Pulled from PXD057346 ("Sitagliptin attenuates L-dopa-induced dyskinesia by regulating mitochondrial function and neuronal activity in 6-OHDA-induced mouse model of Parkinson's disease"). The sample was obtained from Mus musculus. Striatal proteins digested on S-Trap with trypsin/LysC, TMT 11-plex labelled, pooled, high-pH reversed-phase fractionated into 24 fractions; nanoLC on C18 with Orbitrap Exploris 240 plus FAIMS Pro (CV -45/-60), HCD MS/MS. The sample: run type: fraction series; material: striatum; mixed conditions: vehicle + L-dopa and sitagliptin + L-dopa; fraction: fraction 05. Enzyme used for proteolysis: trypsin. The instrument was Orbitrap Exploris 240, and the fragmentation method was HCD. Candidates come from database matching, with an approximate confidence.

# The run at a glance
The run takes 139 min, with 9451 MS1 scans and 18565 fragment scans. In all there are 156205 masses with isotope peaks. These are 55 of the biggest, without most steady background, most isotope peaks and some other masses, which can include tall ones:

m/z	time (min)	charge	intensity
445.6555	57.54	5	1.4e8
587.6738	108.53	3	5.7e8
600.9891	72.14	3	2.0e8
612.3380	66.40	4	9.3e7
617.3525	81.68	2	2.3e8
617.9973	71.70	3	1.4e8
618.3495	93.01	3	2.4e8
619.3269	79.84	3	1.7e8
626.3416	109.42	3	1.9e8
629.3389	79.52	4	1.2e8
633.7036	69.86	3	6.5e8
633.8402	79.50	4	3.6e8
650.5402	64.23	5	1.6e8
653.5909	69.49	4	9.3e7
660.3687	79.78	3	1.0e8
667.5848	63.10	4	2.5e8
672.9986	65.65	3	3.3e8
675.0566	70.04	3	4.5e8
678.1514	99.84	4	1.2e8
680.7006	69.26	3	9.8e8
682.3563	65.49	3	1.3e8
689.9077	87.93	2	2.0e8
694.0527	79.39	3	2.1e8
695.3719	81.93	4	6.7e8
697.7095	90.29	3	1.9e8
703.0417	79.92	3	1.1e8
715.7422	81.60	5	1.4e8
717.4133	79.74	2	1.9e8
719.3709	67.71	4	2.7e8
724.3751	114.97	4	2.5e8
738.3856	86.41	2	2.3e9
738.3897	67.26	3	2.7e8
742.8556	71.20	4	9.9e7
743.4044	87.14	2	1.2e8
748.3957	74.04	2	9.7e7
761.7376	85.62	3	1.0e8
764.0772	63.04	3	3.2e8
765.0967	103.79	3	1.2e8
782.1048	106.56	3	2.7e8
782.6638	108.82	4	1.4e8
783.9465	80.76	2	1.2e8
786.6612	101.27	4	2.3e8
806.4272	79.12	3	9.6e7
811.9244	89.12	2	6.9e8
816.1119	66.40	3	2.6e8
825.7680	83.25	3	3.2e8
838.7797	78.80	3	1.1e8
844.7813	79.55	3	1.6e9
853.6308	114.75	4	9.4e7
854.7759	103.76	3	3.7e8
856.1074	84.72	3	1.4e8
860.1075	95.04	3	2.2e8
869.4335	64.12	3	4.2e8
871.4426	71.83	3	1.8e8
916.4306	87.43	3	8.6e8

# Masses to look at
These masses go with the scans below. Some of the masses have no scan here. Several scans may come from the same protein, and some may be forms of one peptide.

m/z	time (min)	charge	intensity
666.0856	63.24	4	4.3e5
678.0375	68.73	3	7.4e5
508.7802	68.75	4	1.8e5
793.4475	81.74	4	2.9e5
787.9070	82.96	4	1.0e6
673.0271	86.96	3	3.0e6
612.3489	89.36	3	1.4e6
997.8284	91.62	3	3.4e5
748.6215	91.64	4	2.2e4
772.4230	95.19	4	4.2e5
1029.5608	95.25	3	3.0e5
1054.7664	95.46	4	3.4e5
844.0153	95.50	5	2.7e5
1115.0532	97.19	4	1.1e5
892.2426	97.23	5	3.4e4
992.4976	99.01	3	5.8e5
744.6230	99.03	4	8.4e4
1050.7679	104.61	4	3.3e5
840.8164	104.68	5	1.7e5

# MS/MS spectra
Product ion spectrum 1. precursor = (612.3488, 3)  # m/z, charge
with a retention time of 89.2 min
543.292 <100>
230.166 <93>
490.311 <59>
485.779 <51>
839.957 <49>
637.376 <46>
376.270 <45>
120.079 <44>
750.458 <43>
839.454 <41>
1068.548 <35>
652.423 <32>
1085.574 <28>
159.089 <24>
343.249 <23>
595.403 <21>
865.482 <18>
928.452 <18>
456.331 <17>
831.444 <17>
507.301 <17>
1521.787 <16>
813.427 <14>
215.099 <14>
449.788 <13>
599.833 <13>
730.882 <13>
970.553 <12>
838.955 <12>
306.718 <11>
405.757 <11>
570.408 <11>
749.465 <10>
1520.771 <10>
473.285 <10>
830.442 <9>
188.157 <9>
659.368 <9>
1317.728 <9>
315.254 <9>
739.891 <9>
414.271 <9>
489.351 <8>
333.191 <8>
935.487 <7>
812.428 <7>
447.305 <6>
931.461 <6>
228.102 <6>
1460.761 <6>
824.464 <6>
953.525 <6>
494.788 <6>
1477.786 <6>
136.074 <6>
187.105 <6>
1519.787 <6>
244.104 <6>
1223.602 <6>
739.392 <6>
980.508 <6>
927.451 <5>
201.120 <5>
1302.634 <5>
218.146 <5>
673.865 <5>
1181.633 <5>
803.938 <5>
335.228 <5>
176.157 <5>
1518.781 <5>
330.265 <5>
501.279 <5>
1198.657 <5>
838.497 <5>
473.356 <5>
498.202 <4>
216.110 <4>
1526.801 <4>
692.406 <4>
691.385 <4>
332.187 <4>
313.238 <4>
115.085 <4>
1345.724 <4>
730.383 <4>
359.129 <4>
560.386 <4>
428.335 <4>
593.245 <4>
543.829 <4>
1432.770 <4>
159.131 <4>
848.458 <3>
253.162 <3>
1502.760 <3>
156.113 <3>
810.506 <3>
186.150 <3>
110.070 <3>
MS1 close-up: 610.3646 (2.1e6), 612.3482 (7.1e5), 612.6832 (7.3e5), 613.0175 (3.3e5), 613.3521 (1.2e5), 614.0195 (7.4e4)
Fragment annotation:
| m/z | ion |
|---|---|
| 376.270 | y(1) |
| 490.311 | y(2) |
| 637.376 | y(3) |
| 750.458 | y(4) |
| 865.482 | y(5) |
| 980.508 | y(6) |
| 1223.602 | y(8) |
| 343.249 | b(1) |
| 456.331 | b(2) |
| 306.718 | b(3)++ |
| 335.228 | b(4)++ |
| 970.553 | b(6) |
| 485.779 | b(6)++ |
| 1085.574 | b(7) |
| 543.292 | b(7)++ |
| 1198.657 | b(8) |
| 599.833 | b(8)++ |
| 1345.724 | b(9) |
| 730.383 | b(10)++ |
| 473.285 | y(2)-NH3 |
| 848.458 | y(5)-NH3 |
| 595.403 | b(3)-NH3 |
| 652.423 | b(4)-NH3 |
| 838.497 | b(5)-NH3 |
| 953.525 | b(6)-NH3 |
| 1068.548 | b(7)-NH3 |
| 1181.633 | b(8)-NH3 |
| 315.254 | a(1) |
| 428.335 | a(2) |
| 1317.728 | a(9) |
| 216.110 | int(GW-CO) |
| 244.104 | int(GW) |
| 359.129 | int(GWD) |
| 120.079 | immonium F |
| 159.089 | immonium W |
| 230.166 | tag ion |
Top hit: (tmt)-LIRGWDDLFNK(tmt) (0.99)
Source protein: Cytoplasmic dynein 1 heavy chain 1 (Dync1h1, Q9JHU4)

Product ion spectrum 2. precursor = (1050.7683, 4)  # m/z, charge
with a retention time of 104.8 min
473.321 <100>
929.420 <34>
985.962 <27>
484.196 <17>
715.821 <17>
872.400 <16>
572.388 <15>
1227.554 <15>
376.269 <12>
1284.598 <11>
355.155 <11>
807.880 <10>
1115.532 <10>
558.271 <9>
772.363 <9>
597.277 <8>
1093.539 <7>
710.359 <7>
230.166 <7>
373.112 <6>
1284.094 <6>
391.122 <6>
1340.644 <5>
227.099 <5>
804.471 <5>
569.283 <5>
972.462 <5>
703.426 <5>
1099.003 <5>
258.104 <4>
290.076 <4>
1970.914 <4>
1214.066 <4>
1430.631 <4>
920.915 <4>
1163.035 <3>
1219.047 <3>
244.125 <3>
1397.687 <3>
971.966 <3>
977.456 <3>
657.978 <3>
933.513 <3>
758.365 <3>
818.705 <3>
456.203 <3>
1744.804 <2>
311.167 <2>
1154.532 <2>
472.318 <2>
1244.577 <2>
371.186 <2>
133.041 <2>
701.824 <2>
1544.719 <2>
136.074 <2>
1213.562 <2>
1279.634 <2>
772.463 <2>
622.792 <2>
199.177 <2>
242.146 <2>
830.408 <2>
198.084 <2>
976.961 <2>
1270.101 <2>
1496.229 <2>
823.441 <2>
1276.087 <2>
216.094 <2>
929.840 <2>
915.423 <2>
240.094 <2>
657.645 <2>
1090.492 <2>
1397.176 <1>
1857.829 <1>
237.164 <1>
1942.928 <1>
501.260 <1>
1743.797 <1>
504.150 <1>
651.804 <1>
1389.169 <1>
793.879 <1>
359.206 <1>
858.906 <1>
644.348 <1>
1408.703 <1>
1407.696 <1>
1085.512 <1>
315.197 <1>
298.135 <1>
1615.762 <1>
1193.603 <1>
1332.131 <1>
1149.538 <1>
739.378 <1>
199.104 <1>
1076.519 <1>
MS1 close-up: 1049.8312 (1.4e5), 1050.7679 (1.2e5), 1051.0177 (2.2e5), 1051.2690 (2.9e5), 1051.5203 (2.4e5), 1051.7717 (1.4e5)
Fragment annotation:
| m/z | ion |
|---|---|
| 376.269 | y(1) |
| 473.321 | y(2) |
| 237.164 | y(2)++ |
| 572.388 | y(3) |
| 703.426 | y(4) |
| 804.471 | y(5) |
| 933.513 | y(6) |
| 1093.539 | y(7) |
| 1279.634 | y(9) |
| 1407.696 | y(10) |
| 359.206 | b(1) |
| 644.348 | b(3) |
| 830.408 | b(5) |
| 1115.532 | b(8) |
| 558.271 | b(8)++ |
| 1244.577 | b(9) |
| 622.792 | b(9)++ |
| 1430.631 | b(11) |
| 715.821 | b(11)++ |
| 772.363 | b(12)++ |
| 807.880 | b(13)++ |
| 1743.797 | b(14) |
| 872.400 | b(14)++ |
| 1857.829 | b(15) |
| 929.420 | b(15)++ |
| 1970.914 | b(16) |
| 985.962 | b(16)++ |
| 1099.003 | b(18)++ |
| 1163.035 | b(19)++ |
| 1227.554 | b(20)++ |
| 1284.094 | b(21)++ |
| 1340.644 | b(22)++ |
| 1397.176 | b(23)++ |
| 1076.519 | y(7)-NH3 |
| 920.915 | b(15)-NH3++ |
| 976.961 | b(16)-H2O++ |
| 977.456 | b(16)-NH3++ |
| 1090.492 | b(18)-NH3++ |
| 1154.532 | b(19)-NH3++ |
| 1219.047 | b(20)-NH3++ |
| 1332.131 | b(22)-NH3++ |
| 1942.928 | a(16) |
| 198.084 | int(QS-H2O) |
| 199.104 | int(PE-CO) |
| 216.094 | int(QS) |
| 227.099 | int(PE) |
| 240.094 | int(EQ-H2O) |
| 242.146 | int(IQ) |
| 258.104 | int(EQ) |
| 290.076 | int(C(cam)E) |
| 355.155 | int(PEQ) |
| 371.186 | int(QEI) |
| 373.112 | int(C(cam)ET-H2O) |
| 391.122 | int(C(cam)ET) |
| 484.196 | int(PEQE) |
| 597.277 | int(PEQEI) |
| 710.359 | int(PEQEIL) |
| 133.041 | immonium C(cam) |
| 230.166 | tag ion |
| 1284.598 | b(21)++ isotope |
| 1397.687 | b(23)++ isotope |
| 1408.703 | y(10) isotope |
| 1744.804 | b(14) isotope |
Top hit: (tmt)-EERGEAVDEGEIAENLPEQEILIQSVC(cam)ETMVPK(tmt) (0.99)
Source protein: Cytoplasmic dynein 1 heavy chain 1 (Dync1h1, Q9JHU4)

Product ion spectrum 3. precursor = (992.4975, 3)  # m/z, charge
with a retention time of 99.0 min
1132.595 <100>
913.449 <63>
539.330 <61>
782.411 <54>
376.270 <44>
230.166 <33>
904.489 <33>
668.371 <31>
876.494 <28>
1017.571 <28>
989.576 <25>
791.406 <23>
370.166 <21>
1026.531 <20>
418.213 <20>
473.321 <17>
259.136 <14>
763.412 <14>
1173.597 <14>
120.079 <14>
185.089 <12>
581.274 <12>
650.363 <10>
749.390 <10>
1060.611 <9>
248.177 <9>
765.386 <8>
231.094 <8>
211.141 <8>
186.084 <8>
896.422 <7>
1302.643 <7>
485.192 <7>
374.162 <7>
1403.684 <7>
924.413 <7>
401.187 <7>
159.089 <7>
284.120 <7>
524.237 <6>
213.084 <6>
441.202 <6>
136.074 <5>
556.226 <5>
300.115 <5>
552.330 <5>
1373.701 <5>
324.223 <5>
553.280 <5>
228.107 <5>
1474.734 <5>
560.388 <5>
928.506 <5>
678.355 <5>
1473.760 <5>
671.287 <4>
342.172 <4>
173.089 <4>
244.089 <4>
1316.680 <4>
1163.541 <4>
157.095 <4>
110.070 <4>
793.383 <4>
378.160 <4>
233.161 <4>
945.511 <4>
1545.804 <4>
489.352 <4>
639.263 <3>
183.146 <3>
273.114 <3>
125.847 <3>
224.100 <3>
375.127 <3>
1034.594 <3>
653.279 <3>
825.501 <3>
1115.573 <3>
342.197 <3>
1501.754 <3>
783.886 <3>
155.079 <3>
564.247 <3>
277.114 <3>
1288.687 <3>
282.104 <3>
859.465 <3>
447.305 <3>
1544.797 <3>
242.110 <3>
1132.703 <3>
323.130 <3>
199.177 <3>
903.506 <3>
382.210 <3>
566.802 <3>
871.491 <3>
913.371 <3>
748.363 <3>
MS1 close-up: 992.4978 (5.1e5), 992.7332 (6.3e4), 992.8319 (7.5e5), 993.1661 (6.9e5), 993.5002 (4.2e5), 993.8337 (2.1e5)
Fragment annotation:
| m/z | ion |
|---|---|
| 376.270 | y(1) |
| 539.330 | y(2) |
| 668.371 | y(3) |
| 782.411 | y(4) |
| 913.449 | y(5) |
| 1026.531 | y(6) |
| 1173.597 | y(7) |
| 1302.643 | y(8) |
| 1403.684 | y(9) |
| 418.213 | b(3) |
| 581.274 | b(4) |
| 791.406 | b(6) |
| 904.489 | b(7) |
| 1017.571 | b(8) |
| 1132.595 | b(9) |
| 566.802 | b(9)++ |
| 1316.680 | b(11) |
| 1373.701 | b(12) |
| 1501.754 | b(13) |
| 650.363 | y(3)-H2O |
| 765.386 | y(4)-NH3 |
| 896.422 | y(5)-NH3 |
| 793.383 | y(11)-NH3++ |
| 401.187 | b(3)-NH3 |
| 564.247 | b(4)-NH3 |
| 1115.573 | b(9)-NH3 |
| 553.280 | a(4) |
| 763.412 | a(6) |
| 876.494 | a(7) |
| 989.576 | a(8) |
| 1288.687 | a(11) |
| 1473.760 | a(13) |
| 155.079 | int(AT-H2O) |
| 157.095 | int(PS-CO) |
| 173.089 | int(AT) |
| 183.146 | int(PL-CO) |
| 185.089 | int(PS) |
| 186.084 | int(GQ) |
| 211.141 | int(PL) |
| 213.084 | int(DP) |
| 224.100 | int(PSG-H2O) |
| 231.094 | int(TE) |
| 242.110 | int(PSG) |
| 244.089 | int(NE) |
| 273.114 | int(SGQ) |
| 277.114 | int(EF) |
| 282.104 | int(DPS-H2O) |
| 300.115 | int(DPS) |
| 324.223 | int(PLI) |
| 342.197 | int(IID) |
| 370.166 | int(PSGQ) |
| 375.127 | int(MNE) |
| 378.160 | int(TEF) |
| 441.202 | int(PSGQA) |
| 552.330 | int(PLIID) |
| 120.079 | immonium F |
| 136.074 | immonium Y |
| 230.166 | tag ion |
Top hit: FNRYPLIIDPSGQATEFIMNEYK(tmt) (0.99)
Source protein: Cytoplasmic dynein 1 heavy chain 1 (Dync1h1, Q9JHU4)

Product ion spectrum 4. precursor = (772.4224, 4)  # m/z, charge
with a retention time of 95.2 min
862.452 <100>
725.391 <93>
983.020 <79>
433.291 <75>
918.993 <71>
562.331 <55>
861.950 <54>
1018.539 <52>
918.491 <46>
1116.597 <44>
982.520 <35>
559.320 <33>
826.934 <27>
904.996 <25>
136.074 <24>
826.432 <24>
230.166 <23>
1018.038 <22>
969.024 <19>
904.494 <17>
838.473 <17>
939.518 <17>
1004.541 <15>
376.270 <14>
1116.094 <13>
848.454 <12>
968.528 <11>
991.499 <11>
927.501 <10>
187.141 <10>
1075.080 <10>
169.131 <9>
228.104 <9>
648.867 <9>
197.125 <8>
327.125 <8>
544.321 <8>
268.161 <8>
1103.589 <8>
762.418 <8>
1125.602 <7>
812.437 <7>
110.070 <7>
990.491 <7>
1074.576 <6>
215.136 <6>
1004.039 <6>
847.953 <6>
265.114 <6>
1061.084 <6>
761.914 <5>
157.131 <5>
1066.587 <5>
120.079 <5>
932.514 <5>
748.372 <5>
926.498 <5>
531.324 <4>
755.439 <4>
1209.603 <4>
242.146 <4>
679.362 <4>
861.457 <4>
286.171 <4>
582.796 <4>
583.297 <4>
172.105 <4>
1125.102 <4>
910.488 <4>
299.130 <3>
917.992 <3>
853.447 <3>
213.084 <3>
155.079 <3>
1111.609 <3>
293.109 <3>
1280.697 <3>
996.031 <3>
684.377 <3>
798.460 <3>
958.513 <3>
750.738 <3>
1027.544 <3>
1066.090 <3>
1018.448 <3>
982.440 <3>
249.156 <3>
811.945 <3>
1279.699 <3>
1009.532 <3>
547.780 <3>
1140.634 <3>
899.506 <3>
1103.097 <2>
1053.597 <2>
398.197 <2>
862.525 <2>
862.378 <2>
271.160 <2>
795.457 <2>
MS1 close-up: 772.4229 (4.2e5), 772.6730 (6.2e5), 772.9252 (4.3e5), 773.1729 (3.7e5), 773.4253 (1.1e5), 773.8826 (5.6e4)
Fragment annotation:
| m/z | ion |
|---|---|
| 376.270 | y(1) |
| 433.291 | y(2) |
| 562.331 | y(3) |
| 725.391 | y(4) |
| 838.473 | y(5) |
| 939.518 | y(6) |
| 1116.094 | y(18)++ |
| 559.320 | b(2) |
| 755.439 | b(4) |
| 1027.544 | b(7) |
| 1140.634 | b(8) |
| 648.867 | b(9)++ |
| 761.914 | b(11)++ |
| 826.432 | b(12)++ |
| 861.950 | b(13)++ |
| 918.491 | b(14)++ |
| 982.520 | b(15)++ |
| 1018.038 | b(16)++ |
| 1074.576 | b(17)++ |
| 1125.102 | b(18)++ |
| 544.321 | y(3)-H2O |
| 271.160 | b(2)-H2O++ |
| 1009.532 | b(7)-H2O |
| 1279.699 | b(9)-NH3 |
| 1116.597 | b(18)-NH3++ |
| 531.324 | a(2) |
| 169.131 | int(PV-CO) |
| 187.141 | int(LT-CO) |
| 197.125 | int(PV) |
| 215.136 | int(LT) |
| 242.146 | int(LQ) |
| 265.114 | int(YE-CO) |
| 268.161 | int(ALT-H2O) |
| 286.171 | int(ALT) |
| 293.109 | int(YE) |
| 136.074 | immonium Y |
| 230.166 | tag ion |
| 762.418 | b(11)++ isotope |
| 826.934 | b(12)++ isotope |
| 862.452 | b(13)++ isotope |
| 918.993 | b(14)++ isotope |
| 983.020 | b(15)++ isotope |
| 1018.539 | b(16)++ isotope |
| 1075.080 | b(17)++ isotope |
| 1125.602 | b(18)++ isotope |
| 1280.697 | b(9)-NH3 isotope |
Top hit: (tmt)-TK(succ)PVTGNLRPEEALQALTIYEGK(tmt) (0.85)
Source protein: Cytoplasmic dynein 1 heavy chain 1 (Dync1h1, Q9JHU4)

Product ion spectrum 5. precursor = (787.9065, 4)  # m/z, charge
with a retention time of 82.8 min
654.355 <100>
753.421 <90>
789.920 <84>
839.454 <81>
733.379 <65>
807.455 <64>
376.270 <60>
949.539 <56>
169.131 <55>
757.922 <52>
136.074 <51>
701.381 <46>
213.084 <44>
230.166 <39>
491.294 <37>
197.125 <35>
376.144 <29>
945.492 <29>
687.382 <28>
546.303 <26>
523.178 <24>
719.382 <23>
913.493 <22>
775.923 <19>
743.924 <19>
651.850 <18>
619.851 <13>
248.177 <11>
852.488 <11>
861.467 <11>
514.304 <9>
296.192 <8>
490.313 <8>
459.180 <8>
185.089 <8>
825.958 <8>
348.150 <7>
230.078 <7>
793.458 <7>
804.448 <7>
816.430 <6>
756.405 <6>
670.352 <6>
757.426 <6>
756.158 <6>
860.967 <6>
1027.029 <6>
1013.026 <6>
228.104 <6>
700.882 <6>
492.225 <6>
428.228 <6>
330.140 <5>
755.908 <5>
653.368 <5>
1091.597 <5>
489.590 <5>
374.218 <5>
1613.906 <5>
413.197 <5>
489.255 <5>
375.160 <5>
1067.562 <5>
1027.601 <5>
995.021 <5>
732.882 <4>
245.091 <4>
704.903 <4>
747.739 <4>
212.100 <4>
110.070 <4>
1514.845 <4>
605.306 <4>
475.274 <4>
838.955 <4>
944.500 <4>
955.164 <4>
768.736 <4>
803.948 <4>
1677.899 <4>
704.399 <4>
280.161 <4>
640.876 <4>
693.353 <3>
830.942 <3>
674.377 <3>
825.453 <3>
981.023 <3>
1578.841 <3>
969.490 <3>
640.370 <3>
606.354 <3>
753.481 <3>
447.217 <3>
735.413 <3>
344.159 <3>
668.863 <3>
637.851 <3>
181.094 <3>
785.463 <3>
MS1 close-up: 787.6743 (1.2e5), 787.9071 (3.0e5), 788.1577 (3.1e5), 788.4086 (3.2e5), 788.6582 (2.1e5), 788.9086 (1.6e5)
Fragment annotation:
| m/z | ion |
|---|---|
| 376.270 | y(1) |
| 491.294 | y(2) |
| 654.355 | y(3) |
| 753.421 | y(4) |
| 852.488 | y(5) |
| 949.539 | y(6) |
| 475.274 | y(6)++ |
| 492.225 | b(2) |
| 605.306 | b(3) |
| 1091.597 | b(5) |
| 546.303 | b(5)++ |
| 651.850 | b(7)++ |
| 733.379 | b(8)++ |
| 1578.841 | b(9) |
| 789.920 | b(9)++ |
| 1677.899 | b(10) |
| 839.454 | b(10)++ |
| 945.492 | b(12)++ |
| 1027.029 | b(13)++ |
| 735.413 | y(4)-H2O |
| 428.228 | b(2)-CH4SO |
| 670.352 | b(4)-CH4SO |
| 1027.601 | b(5)-CH4SO |
| 1514.845 | b(9)-CH4SO |
| 1613.906 | b(10)-CH4SO |
| 830.942 | b(10)-NH3++ |
| 169.131 | int(VP-CO) |
| 185.089 | int(PD-CO) |
| 197.125 | int(VP) |
| 212.100 | int(PN) |
| 213.084 | int(PD) |
| 245.091 | int(M(ox)P) |
| 296.192 | int(PVV) |
| 344.159 | int(M(ox)PV) |
| 375.160 | int(PNY) |
| 376.144 | int(PDY) |
| 523.178 | int(PDYM(ox)) |
| 136.074 | immonium Y |
| 230.166 | tag ion |
Top hit: (tmt)-M(ox)DLEK(tmt)PNYIVPDYM(ox)PVVYDK(tmt) (0.99)
Source protein: Cytoplasmic dynein 1 heavy chain 1 (Dync1h1, Q9JHU4)

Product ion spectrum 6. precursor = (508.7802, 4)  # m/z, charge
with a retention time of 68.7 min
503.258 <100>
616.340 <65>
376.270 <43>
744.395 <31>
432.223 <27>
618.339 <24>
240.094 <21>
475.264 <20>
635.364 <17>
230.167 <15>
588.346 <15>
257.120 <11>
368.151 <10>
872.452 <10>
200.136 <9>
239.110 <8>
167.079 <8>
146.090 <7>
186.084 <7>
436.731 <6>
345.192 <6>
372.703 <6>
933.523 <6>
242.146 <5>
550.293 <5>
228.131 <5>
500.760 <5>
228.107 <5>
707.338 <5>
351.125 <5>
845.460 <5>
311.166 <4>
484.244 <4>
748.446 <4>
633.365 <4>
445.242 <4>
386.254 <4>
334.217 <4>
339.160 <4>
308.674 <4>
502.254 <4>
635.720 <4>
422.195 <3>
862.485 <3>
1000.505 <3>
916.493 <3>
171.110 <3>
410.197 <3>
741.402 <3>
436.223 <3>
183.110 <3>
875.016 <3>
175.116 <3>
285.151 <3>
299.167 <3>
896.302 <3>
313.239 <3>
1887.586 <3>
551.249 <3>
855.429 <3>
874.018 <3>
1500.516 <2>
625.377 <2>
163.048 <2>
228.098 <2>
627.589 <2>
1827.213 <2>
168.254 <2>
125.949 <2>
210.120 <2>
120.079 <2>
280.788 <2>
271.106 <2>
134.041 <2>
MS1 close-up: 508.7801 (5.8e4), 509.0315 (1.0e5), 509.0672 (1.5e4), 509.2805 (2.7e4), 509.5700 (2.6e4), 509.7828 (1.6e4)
Fragment annotation:
| m/z | ion |
|---|---|
| 376.270 | y(1) |
| 635.364 | y(3) |
| 748.446 | y(4) |
| 862.485 | y(5) |
| 933.523 | y(6) |
| 345.192 | b(1) |
| 432.223 | b(2) |
| 503.258 | b(3) |
| 616.340 | b(4) |
| 744.395 | b(5) |
| 872.452 | b(6) |
| 1000.505 | b(7) |
| 618.339 | y(3)-NH3 |
| 845.460 | y(5)-NH3 |
| 916.493 | y(6)-NH3 |
| 855.429 | b(6)-NH3 |
| 475.264 | a(3) |
| 588.346 | a(4) |
| 171.110 | int(VA) |
| 186.084 | int(AN) |
| 200.136 | int(QV-CO) |
| 228.131 | int(QV) |
| 242.146 | int(IQ) |
| 257.120 | int(QQ) |
| 285.151 | int(VAN) |
| 299.167 | int(QVA) |
| 484.244 | int(QQQV) |
| 230.167 | tag ion |
Top hit: (tmt)-DSAIQQQVANLQMK(tmt) (0.99)
Source protein: Cytoplasmic dynein 1 heavy chain 1 (Dync1h1, Q9JHU4)

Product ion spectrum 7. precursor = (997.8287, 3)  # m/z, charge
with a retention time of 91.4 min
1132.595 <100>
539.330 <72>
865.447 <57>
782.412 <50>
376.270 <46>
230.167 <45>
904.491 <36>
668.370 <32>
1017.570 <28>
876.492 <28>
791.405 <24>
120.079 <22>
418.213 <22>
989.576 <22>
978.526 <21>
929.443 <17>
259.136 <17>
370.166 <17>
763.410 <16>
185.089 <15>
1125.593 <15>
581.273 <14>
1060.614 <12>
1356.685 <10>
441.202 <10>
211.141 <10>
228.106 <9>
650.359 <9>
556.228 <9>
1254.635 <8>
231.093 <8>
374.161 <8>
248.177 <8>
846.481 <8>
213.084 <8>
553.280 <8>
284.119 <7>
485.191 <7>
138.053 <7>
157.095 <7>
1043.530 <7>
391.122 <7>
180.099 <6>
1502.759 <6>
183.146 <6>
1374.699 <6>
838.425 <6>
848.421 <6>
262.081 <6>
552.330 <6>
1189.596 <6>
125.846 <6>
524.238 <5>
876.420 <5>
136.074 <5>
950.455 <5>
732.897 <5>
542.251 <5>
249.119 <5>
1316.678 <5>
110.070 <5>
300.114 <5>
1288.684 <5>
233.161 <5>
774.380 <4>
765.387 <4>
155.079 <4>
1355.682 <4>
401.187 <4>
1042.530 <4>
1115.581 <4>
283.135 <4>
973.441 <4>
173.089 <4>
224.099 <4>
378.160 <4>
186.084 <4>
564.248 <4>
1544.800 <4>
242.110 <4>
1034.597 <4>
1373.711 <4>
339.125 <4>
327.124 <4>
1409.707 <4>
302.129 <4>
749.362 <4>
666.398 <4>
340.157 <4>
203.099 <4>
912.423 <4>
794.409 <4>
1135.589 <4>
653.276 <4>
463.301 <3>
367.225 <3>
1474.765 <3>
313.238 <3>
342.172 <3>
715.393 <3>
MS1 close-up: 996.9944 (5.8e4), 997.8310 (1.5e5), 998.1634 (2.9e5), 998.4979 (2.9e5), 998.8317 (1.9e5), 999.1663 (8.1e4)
Relative to scan 3, this peptide measures about 15.99 Da heavier. The peaks in common include scan 3's b(8), b(9), b(11), b(12), y(1), y(2), y(3) and y(4). Moved by the same mass: scan 3's y(5) to 929.443, y(6) to 1042.530, y(7) to 1189.596.
Fragment annotation:
| m/z | ion |
|---|---|
| 376.270 | y(1) |
| 539.330 | y(2) |
| 668.370 | y(3) |
| 782.412 | y(4) |
| 929.443 | y(5) |
| 1042.530 | y(6) |
| 1189.596 | y(7) |
| 418.213 | b(3) |
| 581.273 | b(4) |
| 791.405 | b(6) |
| 904.491 | b(7) |
| 1017.570 | b(8) |
| 1132.595 | b(9) |
| 1316.678 | b(11) |
| 1373.711 | b(12) |
| 650.359 | y(3)-H2O |
| 765.387 | y(4)-NH3 |
| 865.447 | y(5)-CH4SO |
| 912.423 | y(5)-NH3 |
| 978.526 | y(6)-CH4SO |
| 1125.593 | y(7)-CH4SO |
| 1254.635 | y(8)-CH4SO |
| 401.187 | b(3)-NH3 |
| 564.248 | b(4)-NH3 |
| 774.380 | b(6)-NH3 |
| 1115.581 | b(9)-NH3 |
| 1355.682 | b(12)-H2O |
| 1356.685 | b(12)-NH3 |
| 553.280 | a(4) |
| 763.410 | a(6) |
| 876.492 | a(7) |
| 989.576 | a(8) |
| 1288.684 | a(11) |
| 155.079 | int(AT-H2O) |
| 157.095 | int(PS-CO) |
| 173.089 | int(AT) |
| 183.146 | int(PL-CO) |
| 185.089 | int(PS) |
| 186.084 | int(GQ) |
| 203.099 | int(TE-CO) |
| 211.141 | int(PL) |
| 213.084 | int(DP) |
| 224.099 | int(PSG-H2O) |
| 231.093 | int(TE) |
| 242.110 | int(PSG) |
| 262.081 | int(M(ox)N) |
| 284.119 | int(ATE-H2O) |
| 300.114 | int(DPS) |
| 302.129 | int(ATE) |
| 370.166 | int(PSGQ) |
| 378.160 | int(TEF) |
| 391.122 | int(M(ox)NE) |
| 441.202 | int(PSGQA) |
| 542.251 | int(PSGQAT) |
| 552.330 | int(PLIID) |
| 120.079 | immonium F |
| 136.074 | immonium Y |
| 230.167 | tag ion |
Top hit: FNRYPLIIDPSGQATEFIM(ox)NEYK(tmt) (0.99)
Source protein: Cytoplasmic dynein 1 heavy chain 1 (Dync1h1, Q9JHU4)

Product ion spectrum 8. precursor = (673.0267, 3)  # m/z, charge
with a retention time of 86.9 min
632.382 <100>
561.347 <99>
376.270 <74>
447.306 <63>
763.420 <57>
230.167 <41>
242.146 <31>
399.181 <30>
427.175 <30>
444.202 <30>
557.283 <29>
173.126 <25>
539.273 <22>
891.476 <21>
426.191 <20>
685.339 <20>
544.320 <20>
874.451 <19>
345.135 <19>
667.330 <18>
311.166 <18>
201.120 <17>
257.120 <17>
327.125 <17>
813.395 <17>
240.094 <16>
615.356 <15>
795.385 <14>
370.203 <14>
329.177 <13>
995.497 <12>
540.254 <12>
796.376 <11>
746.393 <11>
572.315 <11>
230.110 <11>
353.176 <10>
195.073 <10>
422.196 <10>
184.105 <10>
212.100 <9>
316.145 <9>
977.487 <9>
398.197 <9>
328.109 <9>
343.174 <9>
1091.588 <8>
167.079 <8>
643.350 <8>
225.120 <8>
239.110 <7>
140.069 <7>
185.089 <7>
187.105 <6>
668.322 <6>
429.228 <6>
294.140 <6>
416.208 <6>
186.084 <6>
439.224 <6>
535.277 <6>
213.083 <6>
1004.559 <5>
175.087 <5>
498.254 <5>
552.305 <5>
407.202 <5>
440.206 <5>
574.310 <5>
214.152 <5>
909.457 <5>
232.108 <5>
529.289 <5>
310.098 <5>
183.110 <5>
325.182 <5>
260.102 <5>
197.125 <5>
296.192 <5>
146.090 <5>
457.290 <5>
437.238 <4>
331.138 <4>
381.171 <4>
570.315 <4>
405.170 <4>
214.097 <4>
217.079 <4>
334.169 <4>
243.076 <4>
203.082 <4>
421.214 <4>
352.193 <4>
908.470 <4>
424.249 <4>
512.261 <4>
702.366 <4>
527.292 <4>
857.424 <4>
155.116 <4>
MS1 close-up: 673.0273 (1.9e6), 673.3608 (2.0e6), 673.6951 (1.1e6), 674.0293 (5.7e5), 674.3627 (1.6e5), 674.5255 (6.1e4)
Fragment annotation:
| m/z | ion |
|---|---|
| 376.270 | y(1) |
| 447.306 | y(2) |
| 561.347 | y(3) |
| 632.382 | y(4) |
| 763.420 | y(5) |
| 891.476 | y(6) |
| 1004.559 | y(7) |
| 1091.588 | y(8) |
| 230.110 | b(2) |
| 345.135 | b(3) |
| 444.202 | b(4) |
| 557.283 | b(5) |
| 685.339 | b(6) |
| 813.395 | b(7) |
| 544.320 | y(3)-NH3 |
| 615.356 | y(4)-NH3 |
| 746.393 | y(5)-NH3 |
| 874.451 | y(6)-NH3 |
| 212.100 | b(2)-H2O |
| 213.083 | b(2)-NH3 |
| 327.125 | b(3)-H2O |
| 328.109 | b(3)-NH3 |
| 426.191 | b(4)-H2O |
| 427.175 | b(4)-NH3 |
| 539.273 | b(5)-H2O |
| 540.254 | b(5)-NH3 |
| 667.330 | b(6)-H2O |
| 795.385 | b(7)-H2O |
| 796.376 | b(7)-NH3 |
| 908.470 | b(8)-H2O |
| 909.457 | b(8)-NH3 |
| 995.497 | b(9)-H2O |
| 416.208 | a(4) |
| 529.289 | a(5) |
| 173.126 | int(LS-CO) |
| 175.087 | int(MA-CO) |
| 183.110 | int(LS-H2O) |
| 186.084 | int(AN) |
| 201.120 | int(LS) |
| 203.082 | int(MA) |
| 214.152 | int(LQ-CO) |
| 217.079 | int(TD) |
| 232.108 | int(QM-CO) |
| 242.146 | int(LQ) |
| 257.120 | int(QQ) |
| 260.102 | int(QM) |
| 311.166 | int(QLS-H2O) |
| 316.145 | int(TDV) |
| 329.177 | int(QLS) |
| 331.138 | int(QMA) |
| 370.203 | int(LQQ) |
| 429.228 | int(TDVL) |
| 230.167 | tag ion |
Top hit: QTDVLQQLSIQMANAK(tmt) (0.99)
Source protein: Cytoplasmic dynein 1 heavy chain 1 (Dync1h1, Q9JHU4)

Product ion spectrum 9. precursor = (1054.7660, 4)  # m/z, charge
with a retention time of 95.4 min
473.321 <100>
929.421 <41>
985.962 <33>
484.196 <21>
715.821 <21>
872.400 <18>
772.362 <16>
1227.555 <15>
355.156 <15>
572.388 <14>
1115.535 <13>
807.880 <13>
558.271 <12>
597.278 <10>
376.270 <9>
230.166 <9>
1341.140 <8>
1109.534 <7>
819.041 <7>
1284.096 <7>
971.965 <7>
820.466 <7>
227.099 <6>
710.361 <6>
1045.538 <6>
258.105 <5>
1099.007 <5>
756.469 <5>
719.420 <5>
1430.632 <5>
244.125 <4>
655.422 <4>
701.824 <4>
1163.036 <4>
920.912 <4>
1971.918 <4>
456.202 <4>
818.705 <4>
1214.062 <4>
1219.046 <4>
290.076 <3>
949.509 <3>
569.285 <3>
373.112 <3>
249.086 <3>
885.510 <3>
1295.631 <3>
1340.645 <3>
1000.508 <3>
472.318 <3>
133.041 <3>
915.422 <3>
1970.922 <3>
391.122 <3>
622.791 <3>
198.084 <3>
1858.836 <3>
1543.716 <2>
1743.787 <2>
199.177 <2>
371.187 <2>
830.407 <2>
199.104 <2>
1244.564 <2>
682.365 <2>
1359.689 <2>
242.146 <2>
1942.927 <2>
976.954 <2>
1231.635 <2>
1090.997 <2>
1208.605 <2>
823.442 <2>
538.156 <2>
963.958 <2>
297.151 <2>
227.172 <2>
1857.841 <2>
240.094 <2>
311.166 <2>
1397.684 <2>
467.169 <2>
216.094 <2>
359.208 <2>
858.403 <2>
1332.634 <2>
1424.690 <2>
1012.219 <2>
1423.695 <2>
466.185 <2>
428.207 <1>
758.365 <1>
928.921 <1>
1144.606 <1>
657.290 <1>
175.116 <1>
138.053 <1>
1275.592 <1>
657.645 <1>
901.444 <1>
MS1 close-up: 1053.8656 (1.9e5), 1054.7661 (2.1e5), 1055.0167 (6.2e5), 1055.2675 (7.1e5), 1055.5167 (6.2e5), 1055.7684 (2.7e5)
Relative to scan 2, the neutral mass is about 15.99 Da heavier. The peaks in common include scan 2's b(18)++, b(19)++, b(20)++, b(21)++, b(22)++, y(1), y(2) and y(3). Moved by the same mass: scan 2's y(4) to 719.420, y(5) to 820.466, y(6) to 949.509, y(7) to 1109.534, y(9) to 1295.631.
Fragment annotation:
| m/z | ion |
|---|---|
| 376.270 | y(1) |
| 473.321 | y(2) |
| 572.388 | y(3) |
| 719.420 | y(4) |
| 820.466 | y(5) |
| 949.509 | y(6) |
| 1109.534 | y(7) |
| 1208.605 | y(8) |
| 1295.631 | y(9) |
| 1423.695 | y(10) |
| 359.208 | b(1) |
| 830.407 | b(5) |
| 901.444 | b(6) |
| 1000.508 | b(7) |
| 1115.535 | b(8) |
| 558.271 | b(8)++ |
| 1244.564 | b(9) |
| 622.791 | b(9)++ |
| 1430.632 | b(11) |
| 715.821 | b(11)++ |
| 1543.716 | b(12) |
| 772.362 | b(12)++ |
| 807.880 | b(13)++ |
| 1743.787 | b(14) |
| 872.400 | b(14)++ |
| 1857.841 | b(15) |
| 929.421 | b(15)++ |
| 1970.922 | b(16) |
| 985.962 | b(16)++ |
| 1099.007 | b(18)++ |
| 1163.036 | b(19)++ |
| 1227.555 | b(20)++ |
| 1284.096 | b(21)++ |
| 1340.645 | b(22)++ |
| 655.422 | y(4)-CH4SO |
| 756.469 | y(5)-CH4SO |
| 885.510 | y(6)-CH4SO |
| 1045.538 | y(7)-CH4SO |
| 1144.606 | y(8)-CH4SO |
| 1231.635 | y(9)-CH4SO |
| 1359.689 | y(10)-CH4SO |
| 920.912 | b(15)-NH3++ |
| 976.954 | b(16)-H2O++ |
| 1219.046 | b(20)-NH3++ |
| 1275.592 | b(21)-NH3++ |
| 1942.927 | a(16) |
| 198.084 | int(QS-H2O) |
| 199.104 | int(PE-CO) |
| 199.177 | int(IL-CO) |
| 216.094 | int(QS) |
| 227.099 | int(PE) |
| 227.172 | int(IL) |
| 240.094 | int(EQ-H2O) |
| 242.146 | int(IQ) |
| 249.086 | int(TM(ox)) |
| 258.105 | int(EQ) |
| 290.076 | int(C(cam)E) |
| 355.156 | int(PEQ) |
| 371.187 | int(QEI) |
| 373.112 | int(C(cam)ET-H2O) |
| 391.122 | int(C(cam)ET) |
| 428.207 | int(IAEN) |
| 484.196 | int(PEQE) |
| 538.156 | int(C(cam)ETM(ox)) |
| 597.278 | int(PEQEI) |
| 710.361 | int(PEQEIL) |
| 133.041 | immonium C(cam) |
| 230.166 | tag ion |
| 1341.140 | b(22)++ isotope |
| 1424.690 | y(10) isotope |
| 1858.836 | b(15) isotope |
| 1971.918 | b(16) isotope |
Top hit: (tmt)-EERGEAVDEGEIAENLPEQEILIQSVC(cam)ETM(ox)VPK(tmt) (0.99)
Source protein: Cytoplasmic dynein 1 heavy chain 1 (Dync1h1, Q9JHU4)

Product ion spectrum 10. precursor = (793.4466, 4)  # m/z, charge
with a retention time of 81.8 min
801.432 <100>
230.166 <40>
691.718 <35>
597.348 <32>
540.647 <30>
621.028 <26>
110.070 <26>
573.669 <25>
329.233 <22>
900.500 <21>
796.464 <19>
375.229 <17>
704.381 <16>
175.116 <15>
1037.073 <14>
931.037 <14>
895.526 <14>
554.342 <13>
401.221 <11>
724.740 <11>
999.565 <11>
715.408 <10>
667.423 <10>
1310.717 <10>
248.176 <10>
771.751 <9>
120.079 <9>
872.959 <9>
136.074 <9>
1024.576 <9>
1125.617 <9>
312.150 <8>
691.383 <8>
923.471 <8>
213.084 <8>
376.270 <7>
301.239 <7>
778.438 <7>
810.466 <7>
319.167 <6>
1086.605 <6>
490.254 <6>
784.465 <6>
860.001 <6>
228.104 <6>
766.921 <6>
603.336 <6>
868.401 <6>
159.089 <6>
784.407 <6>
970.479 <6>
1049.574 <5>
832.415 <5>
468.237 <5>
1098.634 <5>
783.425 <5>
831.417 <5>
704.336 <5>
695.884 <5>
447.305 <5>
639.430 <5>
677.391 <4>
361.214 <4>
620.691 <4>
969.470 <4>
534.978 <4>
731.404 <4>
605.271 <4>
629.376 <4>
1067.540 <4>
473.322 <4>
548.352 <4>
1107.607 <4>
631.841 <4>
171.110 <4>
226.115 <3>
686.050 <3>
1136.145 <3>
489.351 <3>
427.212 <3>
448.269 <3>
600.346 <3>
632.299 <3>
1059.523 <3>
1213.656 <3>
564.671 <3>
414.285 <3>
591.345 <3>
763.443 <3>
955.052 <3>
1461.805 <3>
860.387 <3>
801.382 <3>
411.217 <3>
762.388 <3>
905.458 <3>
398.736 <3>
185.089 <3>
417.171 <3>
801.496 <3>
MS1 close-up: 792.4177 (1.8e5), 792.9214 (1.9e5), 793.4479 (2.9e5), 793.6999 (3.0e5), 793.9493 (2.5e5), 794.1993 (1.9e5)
Fragment annotation:
| m/z | ion |
|---|---|
| 175.116 | y(1) |
| 375.229 | y(3) |
| 490.254 | y(4) |
| 603.336 | y(5) |
| 704.381 | y(6) |
| 801.432 | y(7) |
| 401.221 | y(7)++ |
| 900.500 | y(8) |
| 999.565 | y(9) |
| 1098.634 | y(10) |
| 1213.656 | y(11) |
| 1310.717 | y(12) |
| 691.383 | y(13)++ |
| 955.052 | y(16)++ |
| 329.233 | b(1) |
| 554.342 | b(3) |
| 667.423 | b(4) |
| 796.464 | b(5) |
| 1024.576 | b(7) |
| 1125.617 | b(8) |
| 631.841 | b(9)++ |
| 810.466 | b(10)++ |
| 540.647 | b(10)+++ |
| 860.001 | b(11)++ |
| 573.669 | b(11)+++ |
| 895.526 | b(12)++ |
| 597.348 | b(12)+++ |
| 931.037 | b(13)++ |
| 621.028 | b(13)+++ |
| 1037.073 | b(15)++ |
| 691.718 | b(15)+++ |
| 1086.605 | b(16)++ |
| 724.740 | b(16)+++ |
| 1136.145 | b(17)++ |
| 783.425 | y(7)-H2O |
| 784.407 | y(7)-NH3 |
| 1107.607 | b(8)-H2O |
| 301.239 | a(1) |
| 639.430 | a(4) |
| 171.110 | int(VA) |
| 185.089 | int(PD-CO) |
| 213.084 | int(PD) |
| 226.115 | int(PQ) |
| 312.150 | int(PDV) |
| 411.217 | int(PDVV) |
| 427.212 | int(PTLD) |
| 468.237 | int(PQIE) |
| 110.070 | immonium H |
| 230.166 | tag ion |
Top hit: (tmt)-VPQIEVETHK(tmt)VAAPDVVVPTLDTVR (0.99)
Source protein: Cytoplasmic dynein 1 heavy chain 1 (Dync1h1, Q9JHU4)

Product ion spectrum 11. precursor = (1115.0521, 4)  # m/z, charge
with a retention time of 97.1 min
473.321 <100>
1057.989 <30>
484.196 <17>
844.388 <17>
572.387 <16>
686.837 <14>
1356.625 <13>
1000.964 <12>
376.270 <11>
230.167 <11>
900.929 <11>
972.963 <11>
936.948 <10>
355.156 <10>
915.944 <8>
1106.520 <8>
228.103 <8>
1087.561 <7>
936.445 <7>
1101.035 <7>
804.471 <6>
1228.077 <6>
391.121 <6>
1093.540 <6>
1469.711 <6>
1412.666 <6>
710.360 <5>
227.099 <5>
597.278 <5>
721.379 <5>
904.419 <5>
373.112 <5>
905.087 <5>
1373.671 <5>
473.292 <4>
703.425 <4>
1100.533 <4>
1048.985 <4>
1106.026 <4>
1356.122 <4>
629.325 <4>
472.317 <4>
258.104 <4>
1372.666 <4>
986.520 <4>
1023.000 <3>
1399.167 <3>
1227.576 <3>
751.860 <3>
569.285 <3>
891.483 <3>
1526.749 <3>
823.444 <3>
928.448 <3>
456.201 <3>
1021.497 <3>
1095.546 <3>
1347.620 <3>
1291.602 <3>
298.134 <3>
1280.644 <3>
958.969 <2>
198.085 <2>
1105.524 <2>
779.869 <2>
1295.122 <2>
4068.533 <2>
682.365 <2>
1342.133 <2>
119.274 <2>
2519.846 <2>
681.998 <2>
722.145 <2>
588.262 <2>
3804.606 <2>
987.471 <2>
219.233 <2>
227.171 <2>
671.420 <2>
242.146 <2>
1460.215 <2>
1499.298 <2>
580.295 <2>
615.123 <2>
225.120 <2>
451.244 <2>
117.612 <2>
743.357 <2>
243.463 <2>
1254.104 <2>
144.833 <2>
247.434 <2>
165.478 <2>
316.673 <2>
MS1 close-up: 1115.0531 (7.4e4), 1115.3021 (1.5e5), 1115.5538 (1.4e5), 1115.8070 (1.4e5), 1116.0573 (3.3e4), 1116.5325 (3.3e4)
Relative to scan 2, this peptide measures about 257.14 Da heavier. Recurring here: scan 2's y(1), y(2), y(3), y(4), y(5) and y(7). Shifted by that mass, divided by the ion's charge: scan 2's b(8) to 1372.666 (b(10) here), b(8)++ to 686.837 (b(10)++ here), b(11)++ to 844.388 (b(13)++ here), b(12)++ to 900.929 (b(14)++ here), b(13)++ to 936.445 (b(15)++ here).
Fragment annotation:
| m/z | ion |
|---|---|
| 376.270 | y(1) |
| 473.321 | y(2) |
| 572.387 | y(3) |
| 703.425 | y(4) |
| 804.471 | y(5) |
| 1093.540 | y(7) |
| 451.244 | b(5)++ |
| 629.325 | b(9)++ |
| 1372.666 | b(10) |
| 686.837 | b(10)++ |
| 779.869 | b(12)++ |
| 844.388 | b(13)++ |
| 900.929 | b(14)++ |
| 936.445 | b(15)++ |
| 1000.964 | b(16)++ |
| 1057.989 | b(17)++ |
| 743.357 | b(18)+++ |
| 1227.576 | b(20)++ |
| 1291.602 | b(21)++ |
| 1356.122 | b(22)++ |
| 904.419 | b(22)+++ |
| 1412.666 | b(23)++ |
| 1048.985 | b(17)-H2O++ |
| 1105.524 | b(18)-H2O++ |
| 1106.026 | b(18)-NH3++ |
| 1347.620 | b(22)-NH3++ |
| 227.099 | int(PE) |
| 227.171 | int(IL) |
| 242.146 | int(IQ) |
| 258.104 | int(EQ) |
| 355.156 | int(PEQ) |
| 373.112 | int(C(cam)ET-H2O) |
| 391.121 | int(C(cam)ET) |
| 484.196 | int(PEQE) |
| 597.278 | int(PEQEI) |
| 710.360 | int(PEQEIL) |
| 230.167 | tag ion |
| 936.948 | b(15)++ isotope |
| 1106.520 | b(18)-NH3++ isotope |
| 1228.077 | b(20)++ isotope |
| 1373.671 | b(10) isotope |
Top hit: EK(tmt)EERGEAVDEGEIAENLPEQEILIQSVC(cam)ETMVPK(tmt) (0.99)
Source protein: Cytoplasmic dynein 1 heavy chain 1 (Dync1h1, Q9JHU4)

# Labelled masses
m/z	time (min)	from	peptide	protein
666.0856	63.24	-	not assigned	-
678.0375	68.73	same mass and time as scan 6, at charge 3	(tmt)-DSAIQQQVANLQMK(tmt)	Dync1h1
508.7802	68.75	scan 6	(tmt)-DSAIQQQVANLQMK(tmt)	Dync1h1
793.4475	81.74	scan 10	(tmt)-VPQIEVETHK(tmt)VAAPDVVVPTLDTVR	Dync1h1
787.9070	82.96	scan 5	(tmt)-M(ox)DLEK(tmt)PNYIVPDYM(ox)PVVYDK(tmt)	Dync1h1
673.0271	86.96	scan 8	QTDVLQQLSIQMANAK(tmt)	Dync1h1
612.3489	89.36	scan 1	(tmt)-LIRGWDDLFNK(tmt)	Dync1h1
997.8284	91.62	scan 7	FNRYPLIIDPSGQATEFIM(ox)NEYK(tmt)	Dync1h1
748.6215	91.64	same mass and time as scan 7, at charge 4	FNRYPLIIDPSGQATEFIM(ox)NEYK(tmt)	Dync1h1
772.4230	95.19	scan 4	(tmt)-TK(succ)PVTGNLRPEEALQALTIYEGK(tmt)	Dync1h1
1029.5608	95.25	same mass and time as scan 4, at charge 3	(tmt)-TK(succ)PVTGNLRPEEALQALTIYEGK(tmt)	Dync1h1
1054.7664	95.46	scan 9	(tmt)-EERGEAVDEGEIAENLPEQEILIQSVC(cam)ETM(ox)VPK(tmt)	Dync1h1
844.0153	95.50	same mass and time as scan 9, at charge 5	(tmt)-EERGEAVDEGEIAENLPEQEILIQSVC(cam)ETM(ox)VPK(tmt)	Dync1h1
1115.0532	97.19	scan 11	EK(tmt)EERGEAVDEGEIAENLPEQEILIQSVC(cam)ETMVPK(tmt)	Dync1h1
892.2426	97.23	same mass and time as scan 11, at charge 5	EK(tmt)EERGEAVDEGEIAENLPEQEILIQSVC(cam)ETMVPK(tmt)	Dync1h1
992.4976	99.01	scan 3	FNRYPLIIDPSGQATEFIMNEYK(tmt)	Dync1h1
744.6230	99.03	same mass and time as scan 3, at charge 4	FNRYPLIIDPSGQATEFIMNEYK(tmt)	Dync1h1
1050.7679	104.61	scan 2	(tmt)-EERGEAVDEGEIAENLPEQEILIQSVC(cam)ETMVPK(tmt)	Dync1h1
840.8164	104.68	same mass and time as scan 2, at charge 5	(tmt)-EERGEAVDEGEIAENLPEQEILIQSVC(cam)ETMVPK(tmt)	Dync1h1

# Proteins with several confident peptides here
- Scans 1, 2, 3, 4, 5, 6, 7, 8, 9, 10 and 11: 9 peptides of Cytoplasmic dynein 1 heavy chain 1 (Dync1h1, Q9JHU4). These scans cover residues 1227-1240, 1262-1284, 1484-1494, 1848-1863, 2112-2146, 2550-2574, 3111-3130 and 3581-3603 of its 4644 residues.